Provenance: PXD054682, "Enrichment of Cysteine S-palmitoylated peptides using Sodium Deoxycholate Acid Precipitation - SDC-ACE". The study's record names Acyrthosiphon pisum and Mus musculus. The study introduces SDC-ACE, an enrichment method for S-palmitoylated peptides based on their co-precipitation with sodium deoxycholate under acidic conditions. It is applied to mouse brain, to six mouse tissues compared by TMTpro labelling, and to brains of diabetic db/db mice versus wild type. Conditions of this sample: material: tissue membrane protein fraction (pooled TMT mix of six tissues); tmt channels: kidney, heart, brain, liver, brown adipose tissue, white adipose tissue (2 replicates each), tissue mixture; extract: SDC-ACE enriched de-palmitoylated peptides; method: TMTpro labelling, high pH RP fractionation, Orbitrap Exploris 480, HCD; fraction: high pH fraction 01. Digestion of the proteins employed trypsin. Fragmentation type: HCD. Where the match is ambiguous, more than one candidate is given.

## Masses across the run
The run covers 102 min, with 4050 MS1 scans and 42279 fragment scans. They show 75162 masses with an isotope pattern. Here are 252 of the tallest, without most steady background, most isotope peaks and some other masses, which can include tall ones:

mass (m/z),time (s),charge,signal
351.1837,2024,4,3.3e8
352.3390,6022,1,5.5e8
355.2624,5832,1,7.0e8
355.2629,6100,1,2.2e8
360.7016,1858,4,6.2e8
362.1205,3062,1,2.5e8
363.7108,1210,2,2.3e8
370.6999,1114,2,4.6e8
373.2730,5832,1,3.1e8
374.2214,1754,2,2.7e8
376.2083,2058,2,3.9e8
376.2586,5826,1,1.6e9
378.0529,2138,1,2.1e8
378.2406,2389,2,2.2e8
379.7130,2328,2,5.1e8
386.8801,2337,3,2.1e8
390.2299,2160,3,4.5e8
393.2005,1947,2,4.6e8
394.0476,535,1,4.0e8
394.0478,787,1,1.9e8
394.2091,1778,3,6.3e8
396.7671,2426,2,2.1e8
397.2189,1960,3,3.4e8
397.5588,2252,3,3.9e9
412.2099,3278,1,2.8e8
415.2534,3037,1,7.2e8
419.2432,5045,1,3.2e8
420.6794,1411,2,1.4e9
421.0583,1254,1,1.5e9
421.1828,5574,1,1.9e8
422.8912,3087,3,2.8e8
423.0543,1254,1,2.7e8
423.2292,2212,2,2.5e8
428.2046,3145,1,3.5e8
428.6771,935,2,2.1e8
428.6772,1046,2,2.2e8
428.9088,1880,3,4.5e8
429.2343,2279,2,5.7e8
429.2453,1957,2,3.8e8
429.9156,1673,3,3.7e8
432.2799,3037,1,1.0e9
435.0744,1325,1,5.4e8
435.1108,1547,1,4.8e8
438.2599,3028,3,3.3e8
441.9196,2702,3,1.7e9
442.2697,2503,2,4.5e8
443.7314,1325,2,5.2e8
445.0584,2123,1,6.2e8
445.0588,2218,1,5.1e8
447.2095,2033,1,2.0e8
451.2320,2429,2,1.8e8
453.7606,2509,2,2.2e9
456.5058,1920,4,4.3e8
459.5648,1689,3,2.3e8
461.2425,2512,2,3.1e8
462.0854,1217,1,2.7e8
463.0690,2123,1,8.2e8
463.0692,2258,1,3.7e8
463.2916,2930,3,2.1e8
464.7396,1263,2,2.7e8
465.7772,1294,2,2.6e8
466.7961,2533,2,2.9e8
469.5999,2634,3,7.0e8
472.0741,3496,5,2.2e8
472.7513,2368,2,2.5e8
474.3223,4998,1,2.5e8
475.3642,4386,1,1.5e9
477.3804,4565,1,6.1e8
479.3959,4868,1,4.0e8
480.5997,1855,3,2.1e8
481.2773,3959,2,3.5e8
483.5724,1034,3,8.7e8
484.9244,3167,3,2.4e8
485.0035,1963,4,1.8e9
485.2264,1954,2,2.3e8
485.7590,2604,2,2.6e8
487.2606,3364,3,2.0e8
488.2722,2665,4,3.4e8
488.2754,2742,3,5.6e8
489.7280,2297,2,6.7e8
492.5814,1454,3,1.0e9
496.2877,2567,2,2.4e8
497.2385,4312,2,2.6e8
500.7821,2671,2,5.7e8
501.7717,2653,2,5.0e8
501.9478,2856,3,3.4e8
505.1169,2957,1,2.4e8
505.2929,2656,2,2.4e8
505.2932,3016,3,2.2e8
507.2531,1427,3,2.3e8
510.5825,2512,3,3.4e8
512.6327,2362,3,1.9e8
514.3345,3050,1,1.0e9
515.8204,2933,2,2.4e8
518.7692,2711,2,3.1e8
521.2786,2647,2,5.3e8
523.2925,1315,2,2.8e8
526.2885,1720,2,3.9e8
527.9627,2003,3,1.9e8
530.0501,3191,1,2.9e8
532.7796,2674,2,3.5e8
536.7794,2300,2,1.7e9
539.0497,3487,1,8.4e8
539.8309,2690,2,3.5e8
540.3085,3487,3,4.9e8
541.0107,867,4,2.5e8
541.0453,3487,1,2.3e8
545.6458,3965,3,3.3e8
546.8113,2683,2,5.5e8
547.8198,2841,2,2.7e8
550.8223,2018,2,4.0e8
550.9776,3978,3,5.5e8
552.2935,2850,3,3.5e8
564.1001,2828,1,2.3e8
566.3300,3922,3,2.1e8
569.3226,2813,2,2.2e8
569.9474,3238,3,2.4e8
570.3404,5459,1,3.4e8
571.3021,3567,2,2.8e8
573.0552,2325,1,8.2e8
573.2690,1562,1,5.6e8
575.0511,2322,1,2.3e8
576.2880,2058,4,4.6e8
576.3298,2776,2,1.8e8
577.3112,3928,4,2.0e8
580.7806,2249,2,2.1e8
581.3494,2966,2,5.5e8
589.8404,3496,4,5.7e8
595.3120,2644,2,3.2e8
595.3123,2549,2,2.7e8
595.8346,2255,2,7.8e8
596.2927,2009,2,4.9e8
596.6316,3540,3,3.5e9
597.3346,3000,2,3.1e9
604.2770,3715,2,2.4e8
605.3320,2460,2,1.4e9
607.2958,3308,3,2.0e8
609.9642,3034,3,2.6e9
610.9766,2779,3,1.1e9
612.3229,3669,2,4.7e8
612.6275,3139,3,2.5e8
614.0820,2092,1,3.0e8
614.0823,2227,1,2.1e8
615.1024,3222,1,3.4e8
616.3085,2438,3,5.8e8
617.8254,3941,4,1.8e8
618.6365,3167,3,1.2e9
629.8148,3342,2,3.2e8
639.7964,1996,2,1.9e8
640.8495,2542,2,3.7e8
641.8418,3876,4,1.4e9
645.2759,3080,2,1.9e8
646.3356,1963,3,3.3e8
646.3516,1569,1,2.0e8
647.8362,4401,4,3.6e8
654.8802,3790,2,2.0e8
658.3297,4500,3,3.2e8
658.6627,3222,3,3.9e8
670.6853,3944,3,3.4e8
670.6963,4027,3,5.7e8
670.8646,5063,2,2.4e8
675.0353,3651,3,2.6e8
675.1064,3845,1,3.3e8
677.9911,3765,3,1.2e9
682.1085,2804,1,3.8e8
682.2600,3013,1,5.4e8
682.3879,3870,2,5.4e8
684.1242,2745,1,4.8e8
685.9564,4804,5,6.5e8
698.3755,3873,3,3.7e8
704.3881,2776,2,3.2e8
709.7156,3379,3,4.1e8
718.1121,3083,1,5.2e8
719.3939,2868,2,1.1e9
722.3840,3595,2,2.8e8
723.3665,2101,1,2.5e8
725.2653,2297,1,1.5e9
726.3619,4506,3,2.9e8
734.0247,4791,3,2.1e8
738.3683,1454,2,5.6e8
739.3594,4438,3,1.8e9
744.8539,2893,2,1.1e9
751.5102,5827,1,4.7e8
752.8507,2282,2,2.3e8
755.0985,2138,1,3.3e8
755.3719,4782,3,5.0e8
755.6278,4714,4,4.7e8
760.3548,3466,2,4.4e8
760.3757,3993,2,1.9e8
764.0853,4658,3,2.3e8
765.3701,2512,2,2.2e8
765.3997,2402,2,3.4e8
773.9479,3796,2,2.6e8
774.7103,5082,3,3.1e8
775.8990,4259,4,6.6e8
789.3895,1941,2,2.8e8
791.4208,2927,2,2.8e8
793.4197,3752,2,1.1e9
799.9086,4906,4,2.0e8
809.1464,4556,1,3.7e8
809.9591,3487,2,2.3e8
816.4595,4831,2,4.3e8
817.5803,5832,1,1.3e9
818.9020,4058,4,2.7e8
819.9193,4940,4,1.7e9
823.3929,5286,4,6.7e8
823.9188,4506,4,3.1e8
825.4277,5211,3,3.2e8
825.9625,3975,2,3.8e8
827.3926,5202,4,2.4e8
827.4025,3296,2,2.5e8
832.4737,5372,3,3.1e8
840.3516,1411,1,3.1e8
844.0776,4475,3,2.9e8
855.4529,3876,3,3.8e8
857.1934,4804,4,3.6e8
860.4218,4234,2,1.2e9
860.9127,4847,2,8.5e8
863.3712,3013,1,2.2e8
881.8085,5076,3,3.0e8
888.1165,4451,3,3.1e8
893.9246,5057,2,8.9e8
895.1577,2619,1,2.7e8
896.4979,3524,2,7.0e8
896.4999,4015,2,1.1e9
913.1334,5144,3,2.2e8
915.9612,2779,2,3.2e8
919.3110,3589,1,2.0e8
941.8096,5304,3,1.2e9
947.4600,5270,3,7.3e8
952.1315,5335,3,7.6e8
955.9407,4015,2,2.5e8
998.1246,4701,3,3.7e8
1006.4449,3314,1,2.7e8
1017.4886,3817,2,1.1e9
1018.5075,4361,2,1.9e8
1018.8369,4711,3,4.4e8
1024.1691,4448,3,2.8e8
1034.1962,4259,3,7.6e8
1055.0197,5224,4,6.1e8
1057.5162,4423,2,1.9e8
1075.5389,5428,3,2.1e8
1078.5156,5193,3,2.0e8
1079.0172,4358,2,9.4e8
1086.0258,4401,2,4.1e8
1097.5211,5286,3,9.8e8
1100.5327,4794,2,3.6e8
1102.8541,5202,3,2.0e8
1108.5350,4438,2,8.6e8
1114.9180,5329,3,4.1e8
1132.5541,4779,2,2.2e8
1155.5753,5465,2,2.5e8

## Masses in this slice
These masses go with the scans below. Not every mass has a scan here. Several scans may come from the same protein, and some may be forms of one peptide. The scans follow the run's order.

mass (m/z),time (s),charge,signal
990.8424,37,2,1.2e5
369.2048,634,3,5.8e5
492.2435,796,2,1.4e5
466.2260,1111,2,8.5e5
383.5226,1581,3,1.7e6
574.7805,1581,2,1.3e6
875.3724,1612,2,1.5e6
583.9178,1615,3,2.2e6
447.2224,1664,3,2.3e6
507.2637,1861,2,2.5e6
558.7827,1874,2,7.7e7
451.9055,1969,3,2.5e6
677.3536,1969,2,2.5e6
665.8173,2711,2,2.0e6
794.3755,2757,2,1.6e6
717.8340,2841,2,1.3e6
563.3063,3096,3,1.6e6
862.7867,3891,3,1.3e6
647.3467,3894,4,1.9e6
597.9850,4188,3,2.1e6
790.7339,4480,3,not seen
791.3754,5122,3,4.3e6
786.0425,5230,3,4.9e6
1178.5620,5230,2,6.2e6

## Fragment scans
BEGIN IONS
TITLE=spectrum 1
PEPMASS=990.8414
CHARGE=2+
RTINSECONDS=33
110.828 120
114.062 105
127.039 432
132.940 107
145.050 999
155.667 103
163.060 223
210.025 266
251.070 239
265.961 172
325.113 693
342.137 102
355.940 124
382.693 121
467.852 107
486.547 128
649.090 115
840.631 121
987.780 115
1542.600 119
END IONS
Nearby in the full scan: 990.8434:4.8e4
Matched peaks: none
Suggested sequence: none found

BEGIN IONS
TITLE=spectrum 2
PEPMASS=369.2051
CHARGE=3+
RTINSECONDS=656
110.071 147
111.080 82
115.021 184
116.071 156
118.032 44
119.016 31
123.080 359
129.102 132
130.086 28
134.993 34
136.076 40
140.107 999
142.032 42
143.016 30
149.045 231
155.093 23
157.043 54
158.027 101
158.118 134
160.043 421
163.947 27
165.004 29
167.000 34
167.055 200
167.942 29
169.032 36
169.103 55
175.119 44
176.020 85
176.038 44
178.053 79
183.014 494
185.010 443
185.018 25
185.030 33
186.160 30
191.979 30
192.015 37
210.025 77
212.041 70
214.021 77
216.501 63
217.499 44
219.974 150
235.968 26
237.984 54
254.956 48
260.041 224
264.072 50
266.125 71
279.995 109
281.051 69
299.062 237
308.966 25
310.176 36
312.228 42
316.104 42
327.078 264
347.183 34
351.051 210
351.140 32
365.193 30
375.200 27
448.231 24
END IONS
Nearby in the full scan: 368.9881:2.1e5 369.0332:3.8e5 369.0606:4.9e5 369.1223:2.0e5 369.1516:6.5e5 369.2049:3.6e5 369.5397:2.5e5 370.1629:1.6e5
Matched peaks: 310.176 (y2 +YK), 266.125 (b2 +HQ), 365.193 (b3 +V), 129.102 (y1-H2O), 130.086 (y1-NH3), 347.183 (b3-H2O), 448.231 (b4-H2O), 110.071 (immonium H), 136.076 (immonium Y)
Suggested sequence: HQVTTTKYK
Confidence: 75%
Close rivals: something else 25%
From: Titin (Ttn, A2ASS6), if the peptide is right

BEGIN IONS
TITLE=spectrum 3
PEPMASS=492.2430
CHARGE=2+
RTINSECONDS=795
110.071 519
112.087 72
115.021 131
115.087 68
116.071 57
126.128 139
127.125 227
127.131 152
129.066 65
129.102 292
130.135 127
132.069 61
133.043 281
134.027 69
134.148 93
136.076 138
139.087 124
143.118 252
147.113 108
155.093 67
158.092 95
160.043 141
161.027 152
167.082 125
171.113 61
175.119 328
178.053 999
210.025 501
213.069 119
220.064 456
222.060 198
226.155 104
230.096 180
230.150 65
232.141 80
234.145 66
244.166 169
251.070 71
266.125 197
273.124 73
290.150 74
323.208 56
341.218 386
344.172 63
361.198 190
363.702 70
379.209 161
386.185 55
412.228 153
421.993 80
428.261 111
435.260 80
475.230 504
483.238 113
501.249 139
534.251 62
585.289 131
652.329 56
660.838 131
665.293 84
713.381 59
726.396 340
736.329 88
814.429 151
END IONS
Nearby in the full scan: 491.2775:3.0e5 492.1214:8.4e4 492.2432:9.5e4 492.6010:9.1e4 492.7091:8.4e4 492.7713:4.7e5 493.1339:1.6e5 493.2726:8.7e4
Matched peaks: 147.113 (y1 +K), 244.166 (y2 +P), 341.218 (y3 +P), 501.249 (y4 +C[+57.0215]), 726.396 (y6 +PK), 363.702 (y6++), 412.228 (y7++ +P), 483.238 (b4), 129.102 (y1-H2O), 226.155 (y2-H2O), 323.208 (y3-H2O), 133.043 (a1), 230.096 (a2)
Suggested sequence: C[+57.0215]PPKC[+57.0215]PPK
Confidence: 99%
From: Late cornified envelope 1B (Lce1b, Q9D149)

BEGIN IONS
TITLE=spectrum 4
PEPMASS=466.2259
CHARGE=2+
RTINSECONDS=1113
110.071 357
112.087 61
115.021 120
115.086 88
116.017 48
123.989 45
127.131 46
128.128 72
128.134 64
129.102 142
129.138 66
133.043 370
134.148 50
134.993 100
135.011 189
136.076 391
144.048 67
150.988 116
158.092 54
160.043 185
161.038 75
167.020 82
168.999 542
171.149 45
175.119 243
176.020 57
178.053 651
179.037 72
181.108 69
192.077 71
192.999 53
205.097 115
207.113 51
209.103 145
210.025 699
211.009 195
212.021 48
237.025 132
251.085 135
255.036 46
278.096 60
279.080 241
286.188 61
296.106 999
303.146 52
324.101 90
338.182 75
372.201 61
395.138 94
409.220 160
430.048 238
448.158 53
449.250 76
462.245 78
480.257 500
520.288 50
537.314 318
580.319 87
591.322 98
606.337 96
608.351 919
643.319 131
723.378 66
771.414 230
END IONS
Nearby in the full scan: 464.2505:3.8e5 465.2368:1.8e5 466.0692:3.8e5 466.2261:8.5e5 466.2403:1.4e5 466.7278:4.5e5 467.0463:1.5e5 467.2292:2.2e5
Matched peaks: 537.314 (y4), 608.351 (y5 +A), 771.414 (y6 +Y), 324.101 (b2 +C[+57.0215]Y), 395.138 (b3 +A), 129.102 (y1-H2O), 286.188 (y2-NH3), 449.250 (y3-NH3), 520.288 (y4-NH3), 591.322 (y5-NH3), 133.043 (a1), 296.106 (a2), 462.245 (internal AAYR), 112.087 (immonium R-NH3), 136.076 (immonium Y)
Suggested sequence: C[+57.0215]YAAYRK
Confidence: 85%
Close rivals: something else 15%
From: Hydroxymethylglutaryl-CoA synthase, mitochondrial (Hmgcs2, P54869)

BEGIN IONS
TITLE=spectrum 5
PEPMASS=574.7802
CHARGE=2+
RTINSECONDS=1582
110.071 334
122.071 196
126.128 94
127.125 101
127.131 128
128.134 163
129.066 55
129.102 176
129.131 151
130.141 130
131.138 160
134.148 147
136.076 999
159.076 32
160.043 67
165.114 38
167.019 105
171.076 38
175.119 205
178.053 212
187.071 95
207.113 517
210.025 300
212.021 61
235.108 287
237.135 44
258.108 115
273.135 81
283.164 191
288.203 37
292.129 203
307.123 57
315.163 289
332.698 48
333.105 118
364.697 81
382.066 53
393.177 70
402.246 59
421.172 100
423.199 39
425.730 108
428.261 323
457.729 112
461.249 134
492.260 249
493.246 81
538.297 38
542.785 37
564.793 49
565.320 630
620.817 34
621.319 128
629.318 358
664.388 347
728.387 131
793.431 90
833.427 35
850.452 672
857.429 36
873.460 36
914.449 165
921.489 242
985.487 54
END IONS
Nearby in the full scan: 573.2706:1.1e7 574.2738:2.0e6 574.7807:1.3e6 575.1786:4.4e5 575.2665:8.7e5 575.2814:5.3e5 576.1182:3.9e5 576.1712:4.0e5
Matched peaks: 175.119 (y1 +R), 288.203 (y2 +I), 492.260 (y4 +GM[+15.9949]), 629.318 (y5 +H), 315.163 (y5++), 728.387 (y6 +V), 364.697 (y6++), 857.429 (y7 +E), 914.449 (y8 +G), 457.729 (y8++), 985.487 (y9 +A), 493.246 (y9++), 235.108 (b2 +YA), 292.129 (b3 +G), 421.172 (b4 +E), 428.261 (y4-CH4SO), 565.320 (y5-CH4SO), 283.164 (y5-CH4SO++), 664.388 (y6-CH4SO), 332.698 (y6-CH4SO++), 793.431 (y7-CH4SO), 850.452 (y8-CH4SO), 425.730 (y8-CH4SO++), 921.489 (y9-CH4SO), 461.249 (y9-CH4SO++), 207.113 (a2), 393.177 (a4), 129.066 (internal AG), 159.076 (internal GE-CO), 187.071 (internal GE), 237.135 (internal VH), 258.108 (internal AGE), 423.199 (internal GEVH), 110.071 (immonium H), 136.076 (immonium Y)
Suggested sequence: YAGEVHGM[+15.9949]IR
Confidence: 99%
From: Phosphatidylinositol 4-kinase alpha (Pi4ka, E9Q3L2)

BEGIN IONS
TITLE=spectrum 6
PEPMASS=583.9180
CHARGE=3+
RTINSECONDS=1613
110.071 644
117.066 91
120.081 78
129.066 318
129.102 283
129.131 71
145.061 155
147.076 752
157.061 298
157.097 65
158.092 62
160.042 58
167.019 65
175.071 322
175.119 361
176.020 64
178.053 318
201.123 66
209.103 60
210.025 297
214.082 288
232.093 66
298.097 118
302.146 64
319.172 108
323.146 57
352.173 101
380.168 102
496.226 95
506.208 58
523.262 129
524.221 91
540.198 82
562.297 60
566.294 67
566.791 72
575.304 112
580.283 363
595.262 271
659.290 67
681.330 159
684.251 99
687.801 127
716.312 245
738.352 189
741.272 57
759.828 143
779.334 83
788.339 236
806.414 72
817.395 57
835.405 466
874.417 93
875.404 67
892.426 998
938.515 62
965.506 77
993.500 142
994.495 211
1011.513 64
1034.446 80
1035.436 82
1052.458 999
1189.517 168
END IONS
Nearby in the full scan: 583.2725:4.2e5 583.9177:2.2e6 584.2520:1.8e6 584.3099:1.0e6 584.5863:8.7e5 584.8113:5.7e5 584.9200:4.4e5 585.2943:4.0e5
Matched peaks: 175.119 (y1 +R), 319.172 (y3 +GS), 523.262 (y5 +GF), 580.283 (y6 +G), 681.330 (y7 +T), 738.352 (y8 +G), 835.405 (y9 +P), 892.426 (y10 +G), 1052.458 (y11 +C[+57.0215]), 1189.517 (y12 +H), 595.262 (y12++), 659.290 (y14++ +GA), 687.801 (y15++ +G), 716.312 (y16++ +G), 759.828 (y17++ +S), 788.339 (y18++ +G), 175.071 (b2 +SS), 232.093 (b3 +G), 158.092 (y1-NH3), 302.146 (y3-NH3), 817.395 (y9-H2O), 874.417 (y10-H2O), 875.404 (y10-NH3), 1034.446 (y11-H2O), 1035.436 (y11-NH3), 779.334 (y18-H2O++), 157.061 (b2-H2O), 214.082 (b3-H2O), 147.076 (a2), 117.066 (internal SG-CO), 129.066 (internal GA), 145.061 (internal SG), 209.103 (internal AH), 298.097 (internal HC[+57.0215]), 323.146 (internal GGAH), 110.071 (immonium H), 120.081 (immonium F)
Suggested sequence: SSGSGGGAHC[+57.0215]GPGTGGFGSR
Confidence: 99%

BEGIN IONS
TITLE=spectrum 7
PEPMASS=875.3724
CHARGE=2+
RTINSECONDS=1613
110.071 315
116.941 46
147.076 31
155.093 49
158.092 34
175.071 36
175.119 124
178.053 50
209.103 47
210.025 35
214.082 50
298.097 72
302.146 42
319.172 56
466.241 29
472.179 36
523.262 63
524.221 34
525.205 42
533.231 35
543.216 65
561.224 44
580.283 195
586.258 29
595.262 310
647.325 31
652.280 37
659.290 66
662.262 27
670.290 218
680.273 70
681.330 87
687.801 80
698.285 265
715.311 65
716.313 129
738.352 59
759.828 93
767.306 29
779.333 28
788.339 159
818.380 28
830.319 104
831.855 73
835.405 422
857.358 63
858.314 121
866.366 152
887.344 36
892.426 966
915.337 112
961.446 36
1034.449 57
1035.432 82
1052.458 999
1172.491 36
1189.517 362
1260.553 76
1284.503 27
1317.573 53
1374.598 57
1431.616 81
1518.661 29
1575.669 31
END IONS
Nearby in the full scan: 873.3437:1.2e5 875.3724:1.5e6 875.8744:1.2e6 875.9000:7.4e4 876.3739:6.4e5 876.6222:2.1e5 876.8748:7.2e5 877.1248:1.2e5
The same neutral mass as scan 6, in a different charge state and at about the same time. Shared peaks include that scan's y11, y12, y12++, y14++, y15++, y16++, y17++ and y18++.
Matched peaks: 175.119 (y1 +R), 319.172 (y3 +GS), 466.241 (y4 +F), 523.262 (y5 +G), 580.283 (y6 +G), 681.330 (y7 +T), 738.352 (y8 +G), 835.405 (y9 +P), 892.426 (y10 +G), 1052.458 (y11 +C[+57.0215]), 1189.517 (y12 +H), 595.262 (y12++), 1260.553 (y13 +A), 1317.573 (y14 +G), 659.290 (y14++), 1374.598 (y15 +G), 687.801 (y15++), 1431.616 (y16 +G), 716.313 (y16++), 1518.661 (y17 +S), 759.828 (y17++), 1575.669 (y18 +G), 788.339 (y18++), 831.855 (y19++ +S), 175.071 (b2 +SS), 561.224 (b8), 698.285 (b9 +H), 858.314 (b10 +C[+57.0215]), 915.337 (b11 +G), 1284.503 (b16), 158.092 (y1-NH3), 302.146 (y3-NH3), 818.380 (y9-NH3), 1034.449 (y11-H2O), 1035.432 (y11-NH3), 1172.491 (y12-NH3), 586.258 (y12-H2O++), 779.333 (y18-H2O++), 214.082 (b3-H2O), 472.179 (b7-H2O), 543.216 (b8-H2O), 680.273 (b9-H2O), 147.076 (a2), 533.231 (a8), 670.290 (a9), 830.319 (a10), 887.344 (a11), 866.366 (p-H2O++), 209.103 (internal AH), 298.097 (internal HC[+57.0215]), 110.071 (immonium H)
Suggested sequence: SSGSGGGAHC[+57.0215]GPGTGGFGSR
Confidence: 99%

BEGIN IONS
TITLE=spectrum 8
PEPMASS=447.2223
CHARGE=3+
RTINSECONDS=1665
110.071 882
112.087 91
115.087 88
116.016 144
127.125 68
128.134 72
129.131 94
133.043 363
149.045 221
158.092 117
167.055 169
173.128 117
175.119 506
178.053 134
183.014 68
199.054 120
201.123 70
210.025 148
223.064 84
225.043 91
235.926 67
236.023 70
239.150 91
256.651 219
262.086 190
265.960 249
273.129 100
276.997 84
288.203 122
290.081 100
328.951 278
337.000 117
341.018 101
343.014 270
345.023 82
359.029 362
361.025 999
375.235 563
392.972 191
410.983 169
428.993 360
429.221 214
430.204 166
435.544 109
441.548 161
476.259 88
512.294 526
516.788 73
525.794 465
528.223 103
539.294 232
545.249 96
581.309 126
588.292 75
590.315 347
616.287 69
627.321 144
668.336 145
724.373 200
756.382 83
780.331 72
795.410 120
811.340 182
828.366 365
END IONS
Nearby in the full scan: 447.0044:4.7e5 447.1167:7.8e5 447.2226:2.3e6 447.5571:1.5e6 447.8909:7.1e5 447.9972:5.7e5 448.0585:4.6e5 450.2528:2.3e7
Matched peaks: 175.119 (y1 +R), 288.203 (y2 +L), 375.235 (y3 +S), 512.294 (y4 +H), 256.651 (y4++), 627.321 (y5 +D), 724.373 (y6 +P), 795.410 (y7 +A), 476.259 (y8++ +R), 525.794 (y9++ +V), 590.315 (y10++ +E), 290.081 (b2 +C[+57.0215]E), 545.249 (b4 +VR), 273.129 (b4++), 616.287 (b5 +A), 828.366 (b7 +PD), 158.092 (y1-NH3), 516.788 (y9-H2O++), 581.309 (y10-H2O++), 528.223 (b4-NH3), 811.340 (b7-NH3), 133.043 (a1), 262.086 (a2), 588.292 (a5), 441.548 (p-NH3+++), 173.128 (internal SL-CO), 201.123 (internal SL), 110.071 (immonium H), 112.087 (immonium R-NH3)
Suggested sequence: C[+57.0215]EVRAPDHSLR
Confidence: 99%
From: Tubulin-folding cofactor B (Tbcb, Q9D1E6)

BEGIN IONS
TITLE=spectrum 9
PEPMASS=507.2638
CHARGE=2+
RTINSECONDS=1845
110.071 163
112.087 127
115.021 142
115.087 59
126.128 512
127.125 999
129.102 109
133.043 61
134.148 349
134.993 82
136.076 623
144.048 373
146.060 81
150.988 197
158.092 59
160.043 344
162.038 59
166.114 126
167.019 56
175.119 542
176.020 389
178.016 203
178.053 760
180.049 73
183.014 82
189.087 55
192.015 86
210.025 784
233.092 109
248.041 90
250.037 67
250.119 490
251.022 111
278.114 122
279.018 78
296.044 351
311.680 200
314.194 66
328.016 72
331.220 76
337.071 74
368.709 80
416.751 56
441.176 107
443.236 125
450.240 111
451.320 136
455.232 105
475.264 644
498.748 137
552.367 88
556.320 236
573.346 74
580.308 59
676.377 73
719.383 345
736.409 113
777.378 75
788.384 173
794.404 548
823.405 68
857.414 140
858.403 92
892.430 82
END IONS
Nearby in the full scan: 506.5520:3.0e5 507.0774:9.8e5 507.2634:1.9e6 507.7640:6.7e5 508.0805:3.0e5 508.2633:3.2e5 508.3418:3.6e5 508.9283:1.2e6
Matched peaks: 175.119 (y1 +R), 331.220 (y2 +R), 573.346 (y4 +LE), 736.409 (y5 +Y), 368.709 (y5++), 450.240 (y6++ +Y), 278.114 (b2 +NY), 441.176 (b3 +Y), 158.092 (y1-NH3), 314.194 (y2-NH3), 443.236 (y3-NH3), 556.320 (y4-NH3), 719.383 (y5-NH3), 250.119 (a2), 498.748 (p-NH3++), 112.087 (immonium R-NH3), 136.076 (immonium Y)
Suggested sequence: NYYLERR
Confidence: 98%
From: Titin (Ttn, A2ASS6)

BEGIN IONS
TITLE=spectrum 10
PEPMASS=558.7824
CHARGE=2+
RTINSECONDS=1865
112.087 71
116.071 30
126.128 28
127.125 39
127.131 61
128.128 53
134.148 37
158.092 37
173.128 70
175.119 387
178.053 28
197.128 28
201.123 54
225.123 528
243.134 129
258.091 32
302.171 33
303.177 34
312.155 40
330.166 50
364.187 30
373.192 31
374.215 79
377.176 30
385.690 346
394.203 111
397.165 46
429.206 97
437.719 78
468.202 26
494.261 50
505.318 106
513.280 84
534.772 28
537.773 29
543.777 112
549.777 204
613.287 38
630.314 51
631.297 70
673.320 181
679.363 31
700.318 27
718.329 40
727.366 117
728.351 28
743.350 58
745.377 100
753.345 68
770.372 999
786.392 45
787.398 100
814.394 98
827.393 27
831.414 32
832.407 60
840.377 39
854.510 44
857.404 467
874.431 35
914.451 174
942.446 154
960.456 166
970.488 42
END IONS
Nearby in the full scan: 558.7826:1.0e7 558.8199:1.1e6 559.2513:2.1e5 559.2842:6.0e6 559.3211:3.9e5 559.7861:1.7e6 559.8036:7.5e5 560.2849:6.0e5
Matched peaks: 175.119 (y1 +R), 303.177 (y2 +Q), 374.215 (y3 +A), 787.398 (y6 +PC[+57.0215]R), 394.203 (y6++), 874.431 (y7 +S), 437.719 (y7++), 494.261 (y8++ +L), 243.134 (b2 +[+42.0106]-SL), 330.166 (b3 +S), 743.350 (b6 +PC[+57.0215]R), 814.394 (b7 +A), 942.446 (b8 +Q), 158.092 (y1-NH3), 673.320 (y5-NH3), 770.372 (y6-NH3), 385.690 (y6-NH3++), 857.404 (y7-NH3), 429.206 (y7-NH3++), 970.488 (y8-NH3), 225.123 (b2-H2O), 312.155 (b3-H2O), 302.171 (a3), 786.392 (a7), 914.451 (a8), 549.777 (p-H2O++), 173.128 (internal LS-CO), 201.123 (internal LS), 258.091 (internal PC[+57.0215]), 613.287 (internal PC[+57.0215]RAQ), 112.087 (immonium R-NH3)
Suggested sequence: [+42.0106]-SLSPC[+57.0215]RAQR
Confidence: 99%

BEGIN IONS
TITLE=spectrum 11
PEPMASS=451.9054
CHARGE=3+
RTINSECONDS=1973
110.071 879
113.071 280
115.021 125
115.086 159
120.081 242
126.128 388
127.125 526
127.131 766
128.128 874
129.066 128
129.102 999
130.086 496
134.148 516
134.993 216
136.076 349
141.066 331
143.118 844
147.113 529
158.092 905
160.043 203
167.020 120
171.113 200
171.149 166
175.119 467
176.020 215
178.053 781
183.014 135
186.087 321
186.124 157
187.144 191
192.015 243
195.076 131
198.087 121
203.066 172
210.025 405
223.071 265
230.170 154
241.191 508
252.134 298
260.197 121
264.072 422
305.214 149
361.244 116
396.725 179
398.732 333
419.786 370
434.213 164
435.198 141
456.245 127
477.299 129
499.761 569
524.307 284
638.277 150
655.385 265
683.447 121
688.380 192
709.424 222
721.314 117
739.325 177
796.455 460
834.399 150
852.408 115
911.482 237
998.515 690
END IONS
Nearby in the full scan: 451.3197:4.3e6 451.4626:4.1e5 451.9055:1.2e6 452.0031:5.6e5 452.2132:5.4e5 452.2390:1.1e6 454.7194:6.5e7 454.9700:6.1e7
Matched peaks: 147.113 (y1 +K), 260.197 (y2 +I), 361.244 (y3 +T), 524.307 (y4 +Y), 709.424 (y6 +GK), 796.455 (y7 +S), 398.732 (y7++), 911.482 (y8 +D), 456.245 (y8++), 998.515 (y9 +S), 499.761 (y9++), 186.087 (b2 +NA), 129.102 (y1-H2O), 130.086 (y1-NH3), 158.092 (a2), 136.076 (immonium Y)
Suggested sequence: NAAVSDSGKYTIK
Confidence: 99%
From: Titin (Ttn, A2ASS6)

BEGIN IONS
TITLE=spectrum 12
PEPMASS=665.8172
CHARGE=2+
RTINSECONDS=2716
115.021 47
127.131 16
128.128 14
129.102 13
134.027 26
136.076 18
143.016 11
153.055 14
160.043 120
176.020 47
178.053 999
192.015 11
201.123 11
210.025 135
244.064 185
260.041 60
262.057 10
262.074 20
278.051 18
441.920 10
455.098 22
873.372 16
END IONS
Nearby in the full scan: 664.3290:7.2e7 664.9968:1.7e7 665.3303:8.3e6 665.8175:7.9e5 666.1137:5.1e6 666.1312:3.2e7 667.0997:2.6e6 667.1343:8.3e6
Matched peaks: 873.372 (y7), 201.123 (a2), 136.076 (immonium Y)
Suggested sequence: DITKFDDGTYR
Confidence: 60%
Close rivals: something else 40%
From: Titin (Ttn, A2ASS6), if the peptide is right

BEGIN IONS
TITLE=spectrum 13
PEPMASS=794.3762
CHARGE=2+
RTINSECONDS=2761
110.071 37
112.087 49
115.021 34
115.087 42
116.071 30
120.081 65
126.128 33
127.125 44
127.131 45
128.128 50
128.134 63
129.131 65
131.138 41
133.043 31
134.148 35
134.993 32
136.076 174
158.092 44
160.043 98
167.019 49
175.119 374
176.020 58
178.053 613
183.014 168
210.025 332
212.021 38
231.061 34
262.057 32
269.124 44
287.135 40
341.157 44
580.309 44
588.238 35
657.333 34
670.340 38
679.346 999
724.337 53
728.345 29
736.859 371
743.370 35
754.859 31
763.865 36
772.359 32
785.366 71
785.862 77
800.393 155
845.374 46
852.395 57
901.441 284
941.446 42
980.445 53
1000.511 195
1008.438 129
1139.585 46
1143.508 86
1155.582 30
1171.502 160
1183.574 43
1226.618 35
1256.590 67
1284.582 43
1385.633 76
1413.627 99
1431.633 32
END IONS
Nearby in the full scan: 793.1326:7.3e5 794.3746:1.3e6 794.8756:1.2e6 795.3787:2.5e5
Matched peaks: 175.119 (y1 +R), 580.309 (y4 +YIE), 743.370 (y5 +Y), 800.393 (y6 +G), 901.441 (y7 +T), 1000.511 (y8 +V), 679.346 (y12++), 736.859 (y13++ +D), 231.061 (b2 +DD), 588.238 (b6), 845.374 (b9 +VTG), 1008.438 (b10 +Y), 1171.502 (b11 +Y), 1284.582 (b12 +I), 1413.627 (b13 +E), 158.092 (y1-NH3), 287.135 (y2-NH3), 1139.585 (y9-NH3), 1226.618 (y10-NH3), 670.340 (y12-H2O++), 728.345 (y13-NH3++), 980.445 (a10), 1143.508 (a11), 1256.590 (a12), 1385.633 (a13), 785.366 (p-H2O++), 785.862 (p-NH3++), 112.087 (immonium R-NH3), 136.076 (immonium Y)
Suggested sequence: DDGGSRVTGYYIER
Confidence: 99%
From: Titin (Ttn, A2ASS6)

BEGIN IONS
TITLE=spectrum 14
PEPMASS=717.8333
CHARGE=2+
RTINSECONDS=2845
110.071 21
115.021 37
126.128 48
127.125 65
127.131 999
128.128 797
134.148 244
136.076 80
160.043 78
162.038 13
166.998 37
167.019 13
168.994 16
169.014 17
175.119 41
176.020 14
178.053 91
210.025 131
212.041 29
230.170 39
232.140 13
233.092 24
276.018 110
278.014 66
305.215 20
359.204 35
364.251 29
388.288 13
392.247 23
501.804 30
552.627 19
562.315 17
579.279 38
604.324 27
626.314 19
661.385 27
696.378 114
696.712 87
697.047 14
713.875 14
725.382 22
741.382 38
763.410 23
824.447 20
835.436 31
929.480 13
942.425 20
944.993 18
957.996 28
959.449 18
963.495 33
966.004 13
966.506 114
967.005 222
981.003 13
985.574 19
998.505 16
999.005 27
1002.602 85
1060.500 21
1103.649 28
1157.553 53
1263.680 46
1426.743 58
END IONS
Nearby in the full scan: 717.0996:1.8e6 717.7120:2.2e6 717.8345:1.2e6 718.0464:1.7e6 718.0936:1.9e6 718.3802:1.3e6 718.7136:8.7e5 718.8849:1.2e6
Matched peaks: 175.119 (y1 +R), 232.140 (y2 +G), 604.324 (y5 +C[+57.0215]IV), 741.382 (y6 +H), 959.449 (y7 +W[+31.9898]), 1060.500 (y8 +T), 1157.553 (y9 +P), 579.279 (y9++), 942.425 (y7-NH3), 110.071 (immonium H), 136.076 (immonium Y)
Suggested sequence: YNPTW[+31.9898]HC[+57.0215]IVGR
Confidence: 40%
Close rivals: something else 60%
From: Dynein light chain 1, cytoplasmic (Dynll1, P63168) (or a close relative), if the peptide is right

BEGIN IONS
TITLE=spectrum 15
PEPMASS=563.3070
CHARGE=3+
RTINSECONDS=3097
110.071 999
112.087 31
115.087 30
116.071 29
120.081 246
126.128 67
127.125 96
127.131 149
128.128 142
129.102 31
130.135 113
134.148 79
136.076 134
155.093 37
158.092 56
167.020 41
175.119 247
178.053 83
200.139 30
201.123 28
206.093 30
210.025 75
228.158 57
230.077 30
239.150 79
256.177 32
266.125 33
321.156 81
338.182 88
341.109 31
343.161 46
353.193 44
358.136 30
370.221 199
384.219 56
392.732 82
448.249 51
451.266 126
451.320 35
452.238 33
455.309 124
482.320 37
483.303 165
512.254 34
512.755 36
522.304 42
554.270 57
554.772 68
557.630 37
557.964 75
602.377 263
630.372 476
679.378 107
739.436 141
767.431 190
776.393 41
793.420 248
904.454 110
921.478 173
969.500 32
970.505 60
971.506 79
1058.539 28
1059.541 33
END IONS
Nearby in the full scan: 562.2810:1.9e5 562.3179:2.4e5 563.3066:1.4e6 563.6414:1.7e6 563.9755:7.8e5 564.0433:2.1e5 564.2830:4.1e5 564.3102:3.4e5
Matched peaks: 175.119 (y1 +R), 338.182 (y2 +Y), 451.266 (y3 +I), 679.378 (y5 +DI), 793.420 (y6 +N), 921.478 (y7 +Q), 1058.539 (y8 +H), 256.177 (b2 +VR), 370.221 (b3 +N), 483.303 (b4 +I), 630.372 (b5 +F), 767.431 (b6 +H), 384.219 (b6++), 448.249 (b7++ +Q), 158.092 (y1-NH3), 321.156 (y2-NH3), 776.393 (y6-NH3), 904.454 (y7-NH3), 452.238 (y7-H2O++), 239.150 (b2-NH3), 120.081 (b2-NH3++), 353.193 (b3-NH3), 554.270 (b9-NH3++), 455.309 (a4), 602.377 (a5), 739.436 (a6), 557.630 (p-NH3+++), 230.077 (internal ND), 266.125 (internal HQ), 343.161 (internal NDI), 358.136 (internal QND), 110.071 (immonium H), 112.087 (immonium R-NH3), 136.076 (immonium Y), 554.772 (b9-NH3++ 13C), 1059.541 (y8 13C)
Suggested sequence: VRNIFHQNDIIYR
Confidence: 99%
From: Cytochrome P450 4A12A (Cyp4a12a, Q91WL5) (or a close relative)

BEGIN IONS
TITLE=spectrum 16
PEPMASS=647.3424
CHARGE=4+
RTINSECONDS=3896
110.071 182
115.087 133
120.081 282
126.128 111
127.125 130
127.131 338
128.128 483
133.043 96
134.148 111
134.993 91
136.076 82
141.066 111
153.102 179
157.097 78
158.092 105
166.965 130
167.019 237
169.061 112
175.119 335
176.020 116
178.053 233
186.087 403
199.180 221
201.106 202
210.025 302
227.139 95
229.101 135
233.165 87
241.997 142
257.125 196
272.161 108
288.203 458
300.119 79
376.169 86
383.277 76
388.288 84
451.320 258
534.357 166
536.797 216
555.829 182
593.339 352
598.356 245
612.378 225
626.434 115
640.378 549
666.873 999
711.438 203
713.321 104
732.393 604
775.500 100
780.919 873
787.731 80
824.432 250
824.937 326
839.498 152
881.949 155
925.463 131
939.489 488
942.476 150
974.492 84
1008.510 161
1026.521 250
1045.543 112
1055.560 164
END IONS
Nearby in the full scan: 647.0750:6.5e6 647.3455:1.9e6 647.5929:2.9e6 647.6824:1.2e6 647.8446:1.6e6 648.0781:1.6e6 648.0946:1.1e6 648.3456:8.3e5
Matched peaks: 175.119 (y1 +R), 288.203 (y2 +I), 536.797 (y9++), 593.339 (y10++ +I), 666.873 (y11++ +F), 732.393 (y12++ +M), 780.919 (y13++ +P), 824.432 (y14++ +S), 881.949 (y15++ +D), 925.463 (y16++ +S), 383.277 (b3 +IIR), 640.378 (b5 +QE), 939.489 (b8 +PSD), 1026.521 (b9 +S), 158.092 (y1-NH3), 942.476 (y8-NH3), 1055.560 (y9-NH3), 1008.510 (b9-H2O), 199.180 (a2), 612.378 (a5), 201.106 (internal PM-CO), 229.101 (internal PM), 300.119 (internal PSD), 376.169 (internal PMF), 120.081 (immonium F), 824.937 (y14++ 13C)
Suggested sequence: IIRQEPSDSPMFIINRNTGEIR
Confidence: 99%
From: Desmoglein-1 (DSG1, Q02413, Homo sapiens), a common contaminant

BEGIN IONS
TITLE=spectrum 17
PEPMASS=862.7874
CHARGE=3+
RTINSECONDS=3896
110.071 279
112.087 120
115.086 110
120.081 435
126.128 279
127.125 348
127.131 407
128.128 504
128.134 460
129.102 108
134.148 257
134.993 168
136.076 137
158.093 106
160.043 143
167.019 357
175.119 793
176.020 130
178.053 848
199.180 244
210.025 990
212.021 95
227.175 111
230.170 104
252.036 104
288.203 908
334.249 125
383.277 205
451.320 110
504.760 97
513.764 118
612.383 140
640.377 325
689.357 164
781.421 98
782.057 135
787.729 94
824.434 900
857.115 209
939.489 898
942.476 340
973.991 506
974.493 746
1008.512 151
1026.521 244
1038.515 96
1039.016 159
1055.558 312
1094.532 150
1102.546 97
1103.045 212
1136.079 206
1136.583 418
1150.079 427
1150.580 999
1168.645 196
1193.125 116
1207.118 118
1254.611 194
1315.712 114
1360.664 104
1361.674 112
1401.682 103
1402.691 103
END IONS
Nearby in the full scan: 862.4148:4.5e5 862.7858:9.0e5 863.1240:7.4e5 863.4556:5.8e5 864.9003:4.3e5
The same neutral mass as scan 16, at another charge and at about the same time. Recurring here: scan 16's b3, b5, b8, b9, y1, y2 and y14++.
Matched peaks: 175.119 (y1 +R), 288.203 (y2 +I), 689.357 (y6), 824.434 (y14++), 973.991 (y17++ +PSD), 1038.515 (y18++ +E), 1102.546 (y19++ +Q), 227.175 (b2 +II), 383.277 (b3 +R), 640.377 (b5 +QE), 939.489 (b8 +PSD), 1026.521 (b9 +S), 513.764 (b9++), 1254.611 (b11 +PM), 1401.682 (b12 +F), 1150.079 (b20++), 158.093 (y1-NH3), 942.476 (y8-NH3), 1055.558 (y9-NH3), 1168.645 (y10-NH3), 1315.712 (y11-NH3), 1008.512 (b9-H2O), 504.760 (b9-H2O++), 199.180 (a2), 612.383 (a5), 857.115 (p-NH3+++), 112.087 (immonium R-NH3), 120.081 (immonium F), 974.493 (y17++ 13C), 1039.016 (y18++ 13C), 1103.045 (y19++ 13C), 1150.580 (b20++ 13C), 1402.691 (b12 13C)
Suggested sequence: IIRQEPSDSPMFIINRNTGEIR
Confidence: 99%
From: Desmoglein-1 (DSG1, Q02413, Homo sapiens), a common contaminant

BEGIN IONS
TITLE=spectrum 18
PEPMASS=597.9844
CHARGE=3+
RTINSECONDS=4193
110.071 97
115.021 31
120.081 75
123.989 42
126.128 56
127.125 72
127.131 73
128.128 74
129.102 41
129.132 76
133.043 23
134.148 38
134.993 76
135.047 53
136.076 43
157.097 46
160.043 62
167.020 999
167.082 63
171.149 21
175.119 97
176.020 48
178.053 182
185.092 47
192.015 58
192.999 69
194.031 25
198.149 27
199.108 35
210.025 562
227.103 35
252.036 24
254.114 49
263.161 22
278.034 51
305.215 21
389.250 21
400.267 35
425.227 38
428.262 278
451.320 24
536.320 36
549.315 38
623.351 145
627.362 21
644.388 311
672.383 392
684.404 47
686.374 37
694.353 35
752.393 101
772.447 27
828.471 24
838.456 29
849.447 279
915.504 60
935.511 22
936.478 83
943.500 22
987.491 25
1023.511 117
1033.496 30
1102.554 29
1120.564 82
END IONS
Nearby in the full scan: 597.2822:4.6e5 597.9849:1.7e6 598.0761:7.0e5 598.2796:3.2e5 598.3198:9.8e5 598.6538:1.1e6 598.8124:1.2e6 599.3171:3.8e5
Matched peaks: 175.119 (y1 +R), 389.250 (y3 +IT), 536.320 (y4 +F), 623.351 (y5 +S), 752.393 (y6 +E), 849.447 (y7 +P), 425.227 (y7++), 936.478 (y8 +S), 1023.511 (y9 +S), 1120.564 (y10 +P), 428.262 (b4), 263.161 (b5++ +P), 672.383 (b6 +F), 943.500 (b9 +PSS), 1102.554 (y10-H2O), 120.081 (b2-NH3++), 838.456 (b8-H2O), 400.267 (a4), 644.388 (a6), 915.504 (a9)
Suggested sequence: RVTAPFPSSPESFITR
Confidence: 99%
From: Nuclear receptor coactivator 3 (Ncoa3, O09000)

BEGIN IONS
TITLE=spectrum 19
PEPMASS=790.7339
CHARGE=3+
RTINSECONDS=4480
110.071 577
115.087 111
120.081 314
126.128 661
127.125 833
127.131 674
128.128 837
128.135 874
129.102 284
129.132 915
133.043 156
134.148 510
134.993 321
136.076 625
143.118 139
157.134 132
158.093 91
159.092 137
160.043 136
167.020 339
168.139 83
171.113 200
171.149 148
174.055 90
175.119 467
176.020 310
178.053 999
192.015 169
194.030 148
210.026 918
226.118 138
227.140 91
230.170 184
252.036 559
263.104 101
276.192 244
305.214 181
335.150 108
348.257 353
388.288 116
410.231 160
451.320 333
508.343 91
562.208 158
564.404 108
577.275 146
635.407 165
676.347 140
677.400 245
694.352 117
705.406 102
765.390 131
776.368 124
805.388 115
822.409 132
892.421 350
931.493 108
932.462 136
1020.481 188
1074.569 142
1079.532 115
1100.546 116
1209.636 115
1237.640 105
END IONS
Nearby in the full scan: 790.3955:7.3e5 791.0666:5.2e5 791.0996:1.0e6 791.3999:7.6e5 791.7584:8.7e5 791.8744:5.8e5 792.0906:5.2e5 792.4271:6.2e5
Matched peaks: 175.119 (y1 +R), 335.150 (y2 +C[+57.0215]), 577.275 (y4 +IE), 676.347 (y5 +V), 805.388 (y6 +E), 892.421 (y7 +S), 1020.481 (y8 +Q), 1100.546 (y19++), 171.113 (b2 +VA), 1074.569 (b11), 1237.640 (b12 +Y), 158.093 (y1-NH3), 143.118 (a2), 1209.636 (a12), 120.081 (immonium F), 133.043 (immonium C(cam)), 136.076 (immonium Y)
Suggested sequence: VAATNRFGIGSYLQSEVIEC[+57.0215]R
Confidence: 99%
From: Titin (Ttn, A2ASS6)

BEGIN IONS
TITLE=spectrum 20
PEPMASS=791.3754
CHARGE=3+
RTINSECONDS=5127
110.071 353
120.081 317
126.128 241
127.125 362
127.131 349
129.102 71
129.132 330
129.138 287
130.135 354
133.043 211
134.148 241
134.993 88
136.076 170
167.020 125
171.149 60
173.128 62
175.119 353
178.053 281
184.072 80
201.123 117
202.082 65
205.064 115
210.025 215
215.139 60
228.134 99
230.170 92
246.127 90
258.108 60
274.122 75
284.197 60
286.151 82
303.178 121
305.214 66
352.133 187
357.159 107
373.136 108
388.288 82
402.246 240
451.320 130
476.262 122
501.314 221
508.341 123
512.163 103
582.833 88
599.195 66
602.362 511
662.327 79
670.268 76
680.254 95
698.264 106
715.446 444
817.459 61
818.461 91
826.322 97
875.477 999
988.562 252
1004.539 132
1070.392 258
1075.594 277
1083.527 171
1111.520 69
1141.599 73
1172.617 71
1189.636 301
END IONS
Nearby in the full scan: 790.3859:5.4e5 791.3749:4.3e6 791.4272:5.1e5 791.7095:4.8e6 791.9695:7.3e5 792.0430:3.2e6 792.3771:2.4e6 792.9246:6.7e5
Matched peaks: 175.119 (y1 +R), 303.178 (y2 +Q), 402.246 (y3 +V), 501.314 (y4 +V), 602.362 (y5 +T), 715.446 (y6 +L), 875.477 (y7 +C[+57.0215]), 988.562 (y8 +L), 1075.594 (y9 +S), 1189.636 (y10 +N), 205.064 (b2 +M[+15.9949]G), 352.133 (b3 +F), 512.163 (b4 +C[+57.0215]), 599.195 (b5 +S), 698.264 (b6 +V), 826.322 (b7 +Q), 1070.392 (b9 +ED), 286.151 (y2-NH3), 1172.617 (y10-NH3), 680.254 (b6-H2O), 670.268 (a6), 173.128 (internal SL-CO), 184.072 (internal NS-H2O), 201.123 (internal SL), 202.082 (internal NS), 215.139 (internal LT), 228.134 (internal VQ), 246.127 (internal LC[+57.0215]-CO), 258.108 (internal QE), 274.122 (internal LC[+57.0215]), 373.136 (internal QED), 120.081 (immonium F), 133.043 (immonium C(cam))
Suggested sequence: M[+15.9949]GFC[+57.0215]SVQEDINSLC[+57.0215]LTVVQR
Confidence: 99%
From: Hydroxymethylglutaryl-CoA synthase, mitochondrial (Hmgcs2, P54869)

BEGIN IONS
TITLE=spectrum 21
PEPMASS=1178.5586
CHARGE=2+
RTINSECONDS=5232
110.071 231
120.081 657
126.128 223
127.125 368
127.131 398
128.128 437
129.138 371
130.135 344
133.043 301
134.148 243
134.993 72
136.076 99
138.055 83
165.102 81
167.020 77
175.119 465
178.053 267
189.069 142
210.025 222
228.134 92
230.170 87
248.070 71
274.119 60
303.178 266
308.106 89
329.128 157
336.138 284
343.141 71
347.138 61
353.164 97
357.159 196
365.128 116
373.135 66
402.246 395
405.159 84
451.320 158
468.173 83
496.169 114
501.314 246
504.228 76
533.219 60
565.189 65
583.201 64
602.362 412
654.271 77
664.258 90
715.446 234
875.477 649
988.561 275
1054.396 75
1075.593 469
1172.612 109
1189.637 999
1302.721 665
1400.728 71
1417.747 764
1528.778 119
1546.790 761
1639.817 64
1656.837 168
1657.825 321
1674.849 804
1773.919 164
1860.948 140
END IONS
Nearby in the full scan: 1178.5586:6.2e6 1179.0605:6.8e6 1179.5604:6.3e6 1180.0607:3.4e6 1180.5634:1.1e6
Compared with scan 20, this peptide measures about 16.00 Da lighter. Recurring here: that scan's y3, y4, y5, y6, y7, y8, y9 and y10. Moved by the same mass: that scan's b3 to 336.138, b4 to 496.169, b5 to 583.201, b9 to 1054.396.
Matched peaks: 175.119 (y1 +R), 303.178 (y2 +Q), 402.246 (y3 +V), 501.314 (y4 +V), 602.362 (y5 +T), 715.446 (y6 +L), 875.477 (y7 +C[+57.0215]), 988.561 (y8 +L), 1075.593 (y9 +S), 1189.637 (y10 +N), 1302.721 (y11 +I), 1417.747 (y12 +D), 1546.790 (y13 +E), 1674.849 (y14 +Q), 1773.919 (y15 +V), 1860.948 (y16 +S), 189.069 (b2 +MG), 336.138 (b3 +F), 496.169 (b4 +C[+57.0215]), 583.201 (b5 +S), 1054.396 (b9), 1172.612 (y10-NH3), 1400.728 (y12-NH3), 1528.778 (y13-H2O), 1656.837 (y14-H2O), 1657.825 (y14-NH3), 565.189 (b5-H2O), 664.258 (b6-H2O), 468.173 (a4), 228.134 (internal VQ), 248.070 (internal C[+57.0215]S), 308.106 (internal FC[+57.0215]), 329.128 (internal C[+57.0215]SV-H2O), 347.138 (internal C[+57.0215]SV), 365.128 (internal GFC[+57.0215]), 373.135 (internal QED), 120.081 (immonium F), 133.043 (immonium C(cam))
Suggested sequence: MGFC[+57.0215]SVQEDINSLC[+57.0215]LTVVQR
Confidence: 99%
From: Hydroxymethylglutaryl-CoA synthase, mitochondrial (Hmgcs2, P54869)

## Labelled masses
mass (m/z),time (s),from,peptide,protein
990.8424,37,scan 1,no label,-
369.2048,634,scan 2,HQVTTTKYK (uncertain),"Ttn, if the peptide is right"
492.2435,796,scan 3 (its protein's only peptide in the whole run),C[+57.0215]PPKC[+57.0215]PPK,Lce1b (rests on one peptide)
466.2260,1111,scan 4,C[+57.0215]YAAYRK,Hmgcs2
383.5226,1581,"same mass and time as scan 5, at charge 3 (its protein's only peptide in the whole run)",YAGEVHGM[+15.9949]IR,Pi4ka (rests on one peptide)
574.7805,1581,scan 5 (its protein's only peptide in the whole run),YAGEVHGM[+15.9949]IR,Pi4ka (rests on one peptide)
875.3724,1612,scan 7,SSGSGGGAHC[+57.0215]GPGTGGFGSR,-
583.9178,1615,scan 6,SSGSGGGAHC[+57.0215]GPGTGGFGSR,-
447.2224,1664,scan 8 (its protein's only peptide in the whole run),C[+57.0215]EVRAPDHSLR,Tbcb (rests on one peptide)
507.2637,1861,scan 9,NYYLERR,Ttn
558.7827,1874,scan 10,[+42.0106]-SLSPC[+57.0215]RAQR,-
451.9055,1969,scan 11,NAAVSDSGKYTIK,Ttn
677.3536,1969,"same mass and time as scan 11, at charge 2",NAAVSDSGKYTIK,Ttn
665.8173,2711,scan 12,DITKFDDGTYR (uncertain),"Ttn, if the peptide is right"
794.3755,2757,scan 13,DDGGSRVTGYYIER,Ttn
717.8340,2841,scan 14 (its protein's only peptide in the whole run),YNPTW[+31.9898]HC[+57.0215]IVGR (only a guess),"Dynll1 (or a close relative), if the peptide is right (rests on one peptide)"
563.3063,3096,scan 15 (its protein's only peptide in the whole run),VRNIFHQNDIIYR,Cyp4a12a (or a close relative) (rests on one peptide)
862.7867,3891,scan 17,IIRQEPSDSPMFIINRNTGEIR,"DSG1 of Homo sapiens, a contaminant"
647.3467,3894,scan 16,IIRQEPSDSPMFIINRNTGEIR,"DSG1 of Homo sapiens, a contaminant"
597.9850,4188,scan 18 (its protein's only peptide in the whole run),RVTAPFPSSPESFITR,Ncoa3 (rests on one peptide)
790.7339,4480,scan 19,VAATNRFGIGSYLQSEVIEC[+57.0215]R,Ttn
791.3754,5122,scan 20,M[+15.9949]GFC[+57.0215]SVQEDINSLC[+57.0215]LTVVQR,Hmgcs2
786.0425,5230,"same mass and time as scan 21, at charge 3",MGFC[+57.0215]SVQEDINSLC[+57.0215]LTVVQR,Hmgcs2
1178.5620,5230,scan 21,MGFC[+57.0215]SVQEDINSLC[+57.0215]LTVVQR,Hmgcs2

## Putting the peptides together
- Scans 4, 20 and 21: 2 peptides of Hydroxymethylglutaryl-CoA synthase, mitochondrial (Hmgcs2, P54869). These scans cover residues 93-112 and 269-275 of its 508 residues.
- Scans 9, 11, 13 and 19: 4 peptides of Titin (Ttn, A2ASS6). These scans cover residues 31695-31715, 32144-32157, 32647-32653 and 34984-34996 of its 35213 residues. Scans 2 and 12 may belong here too.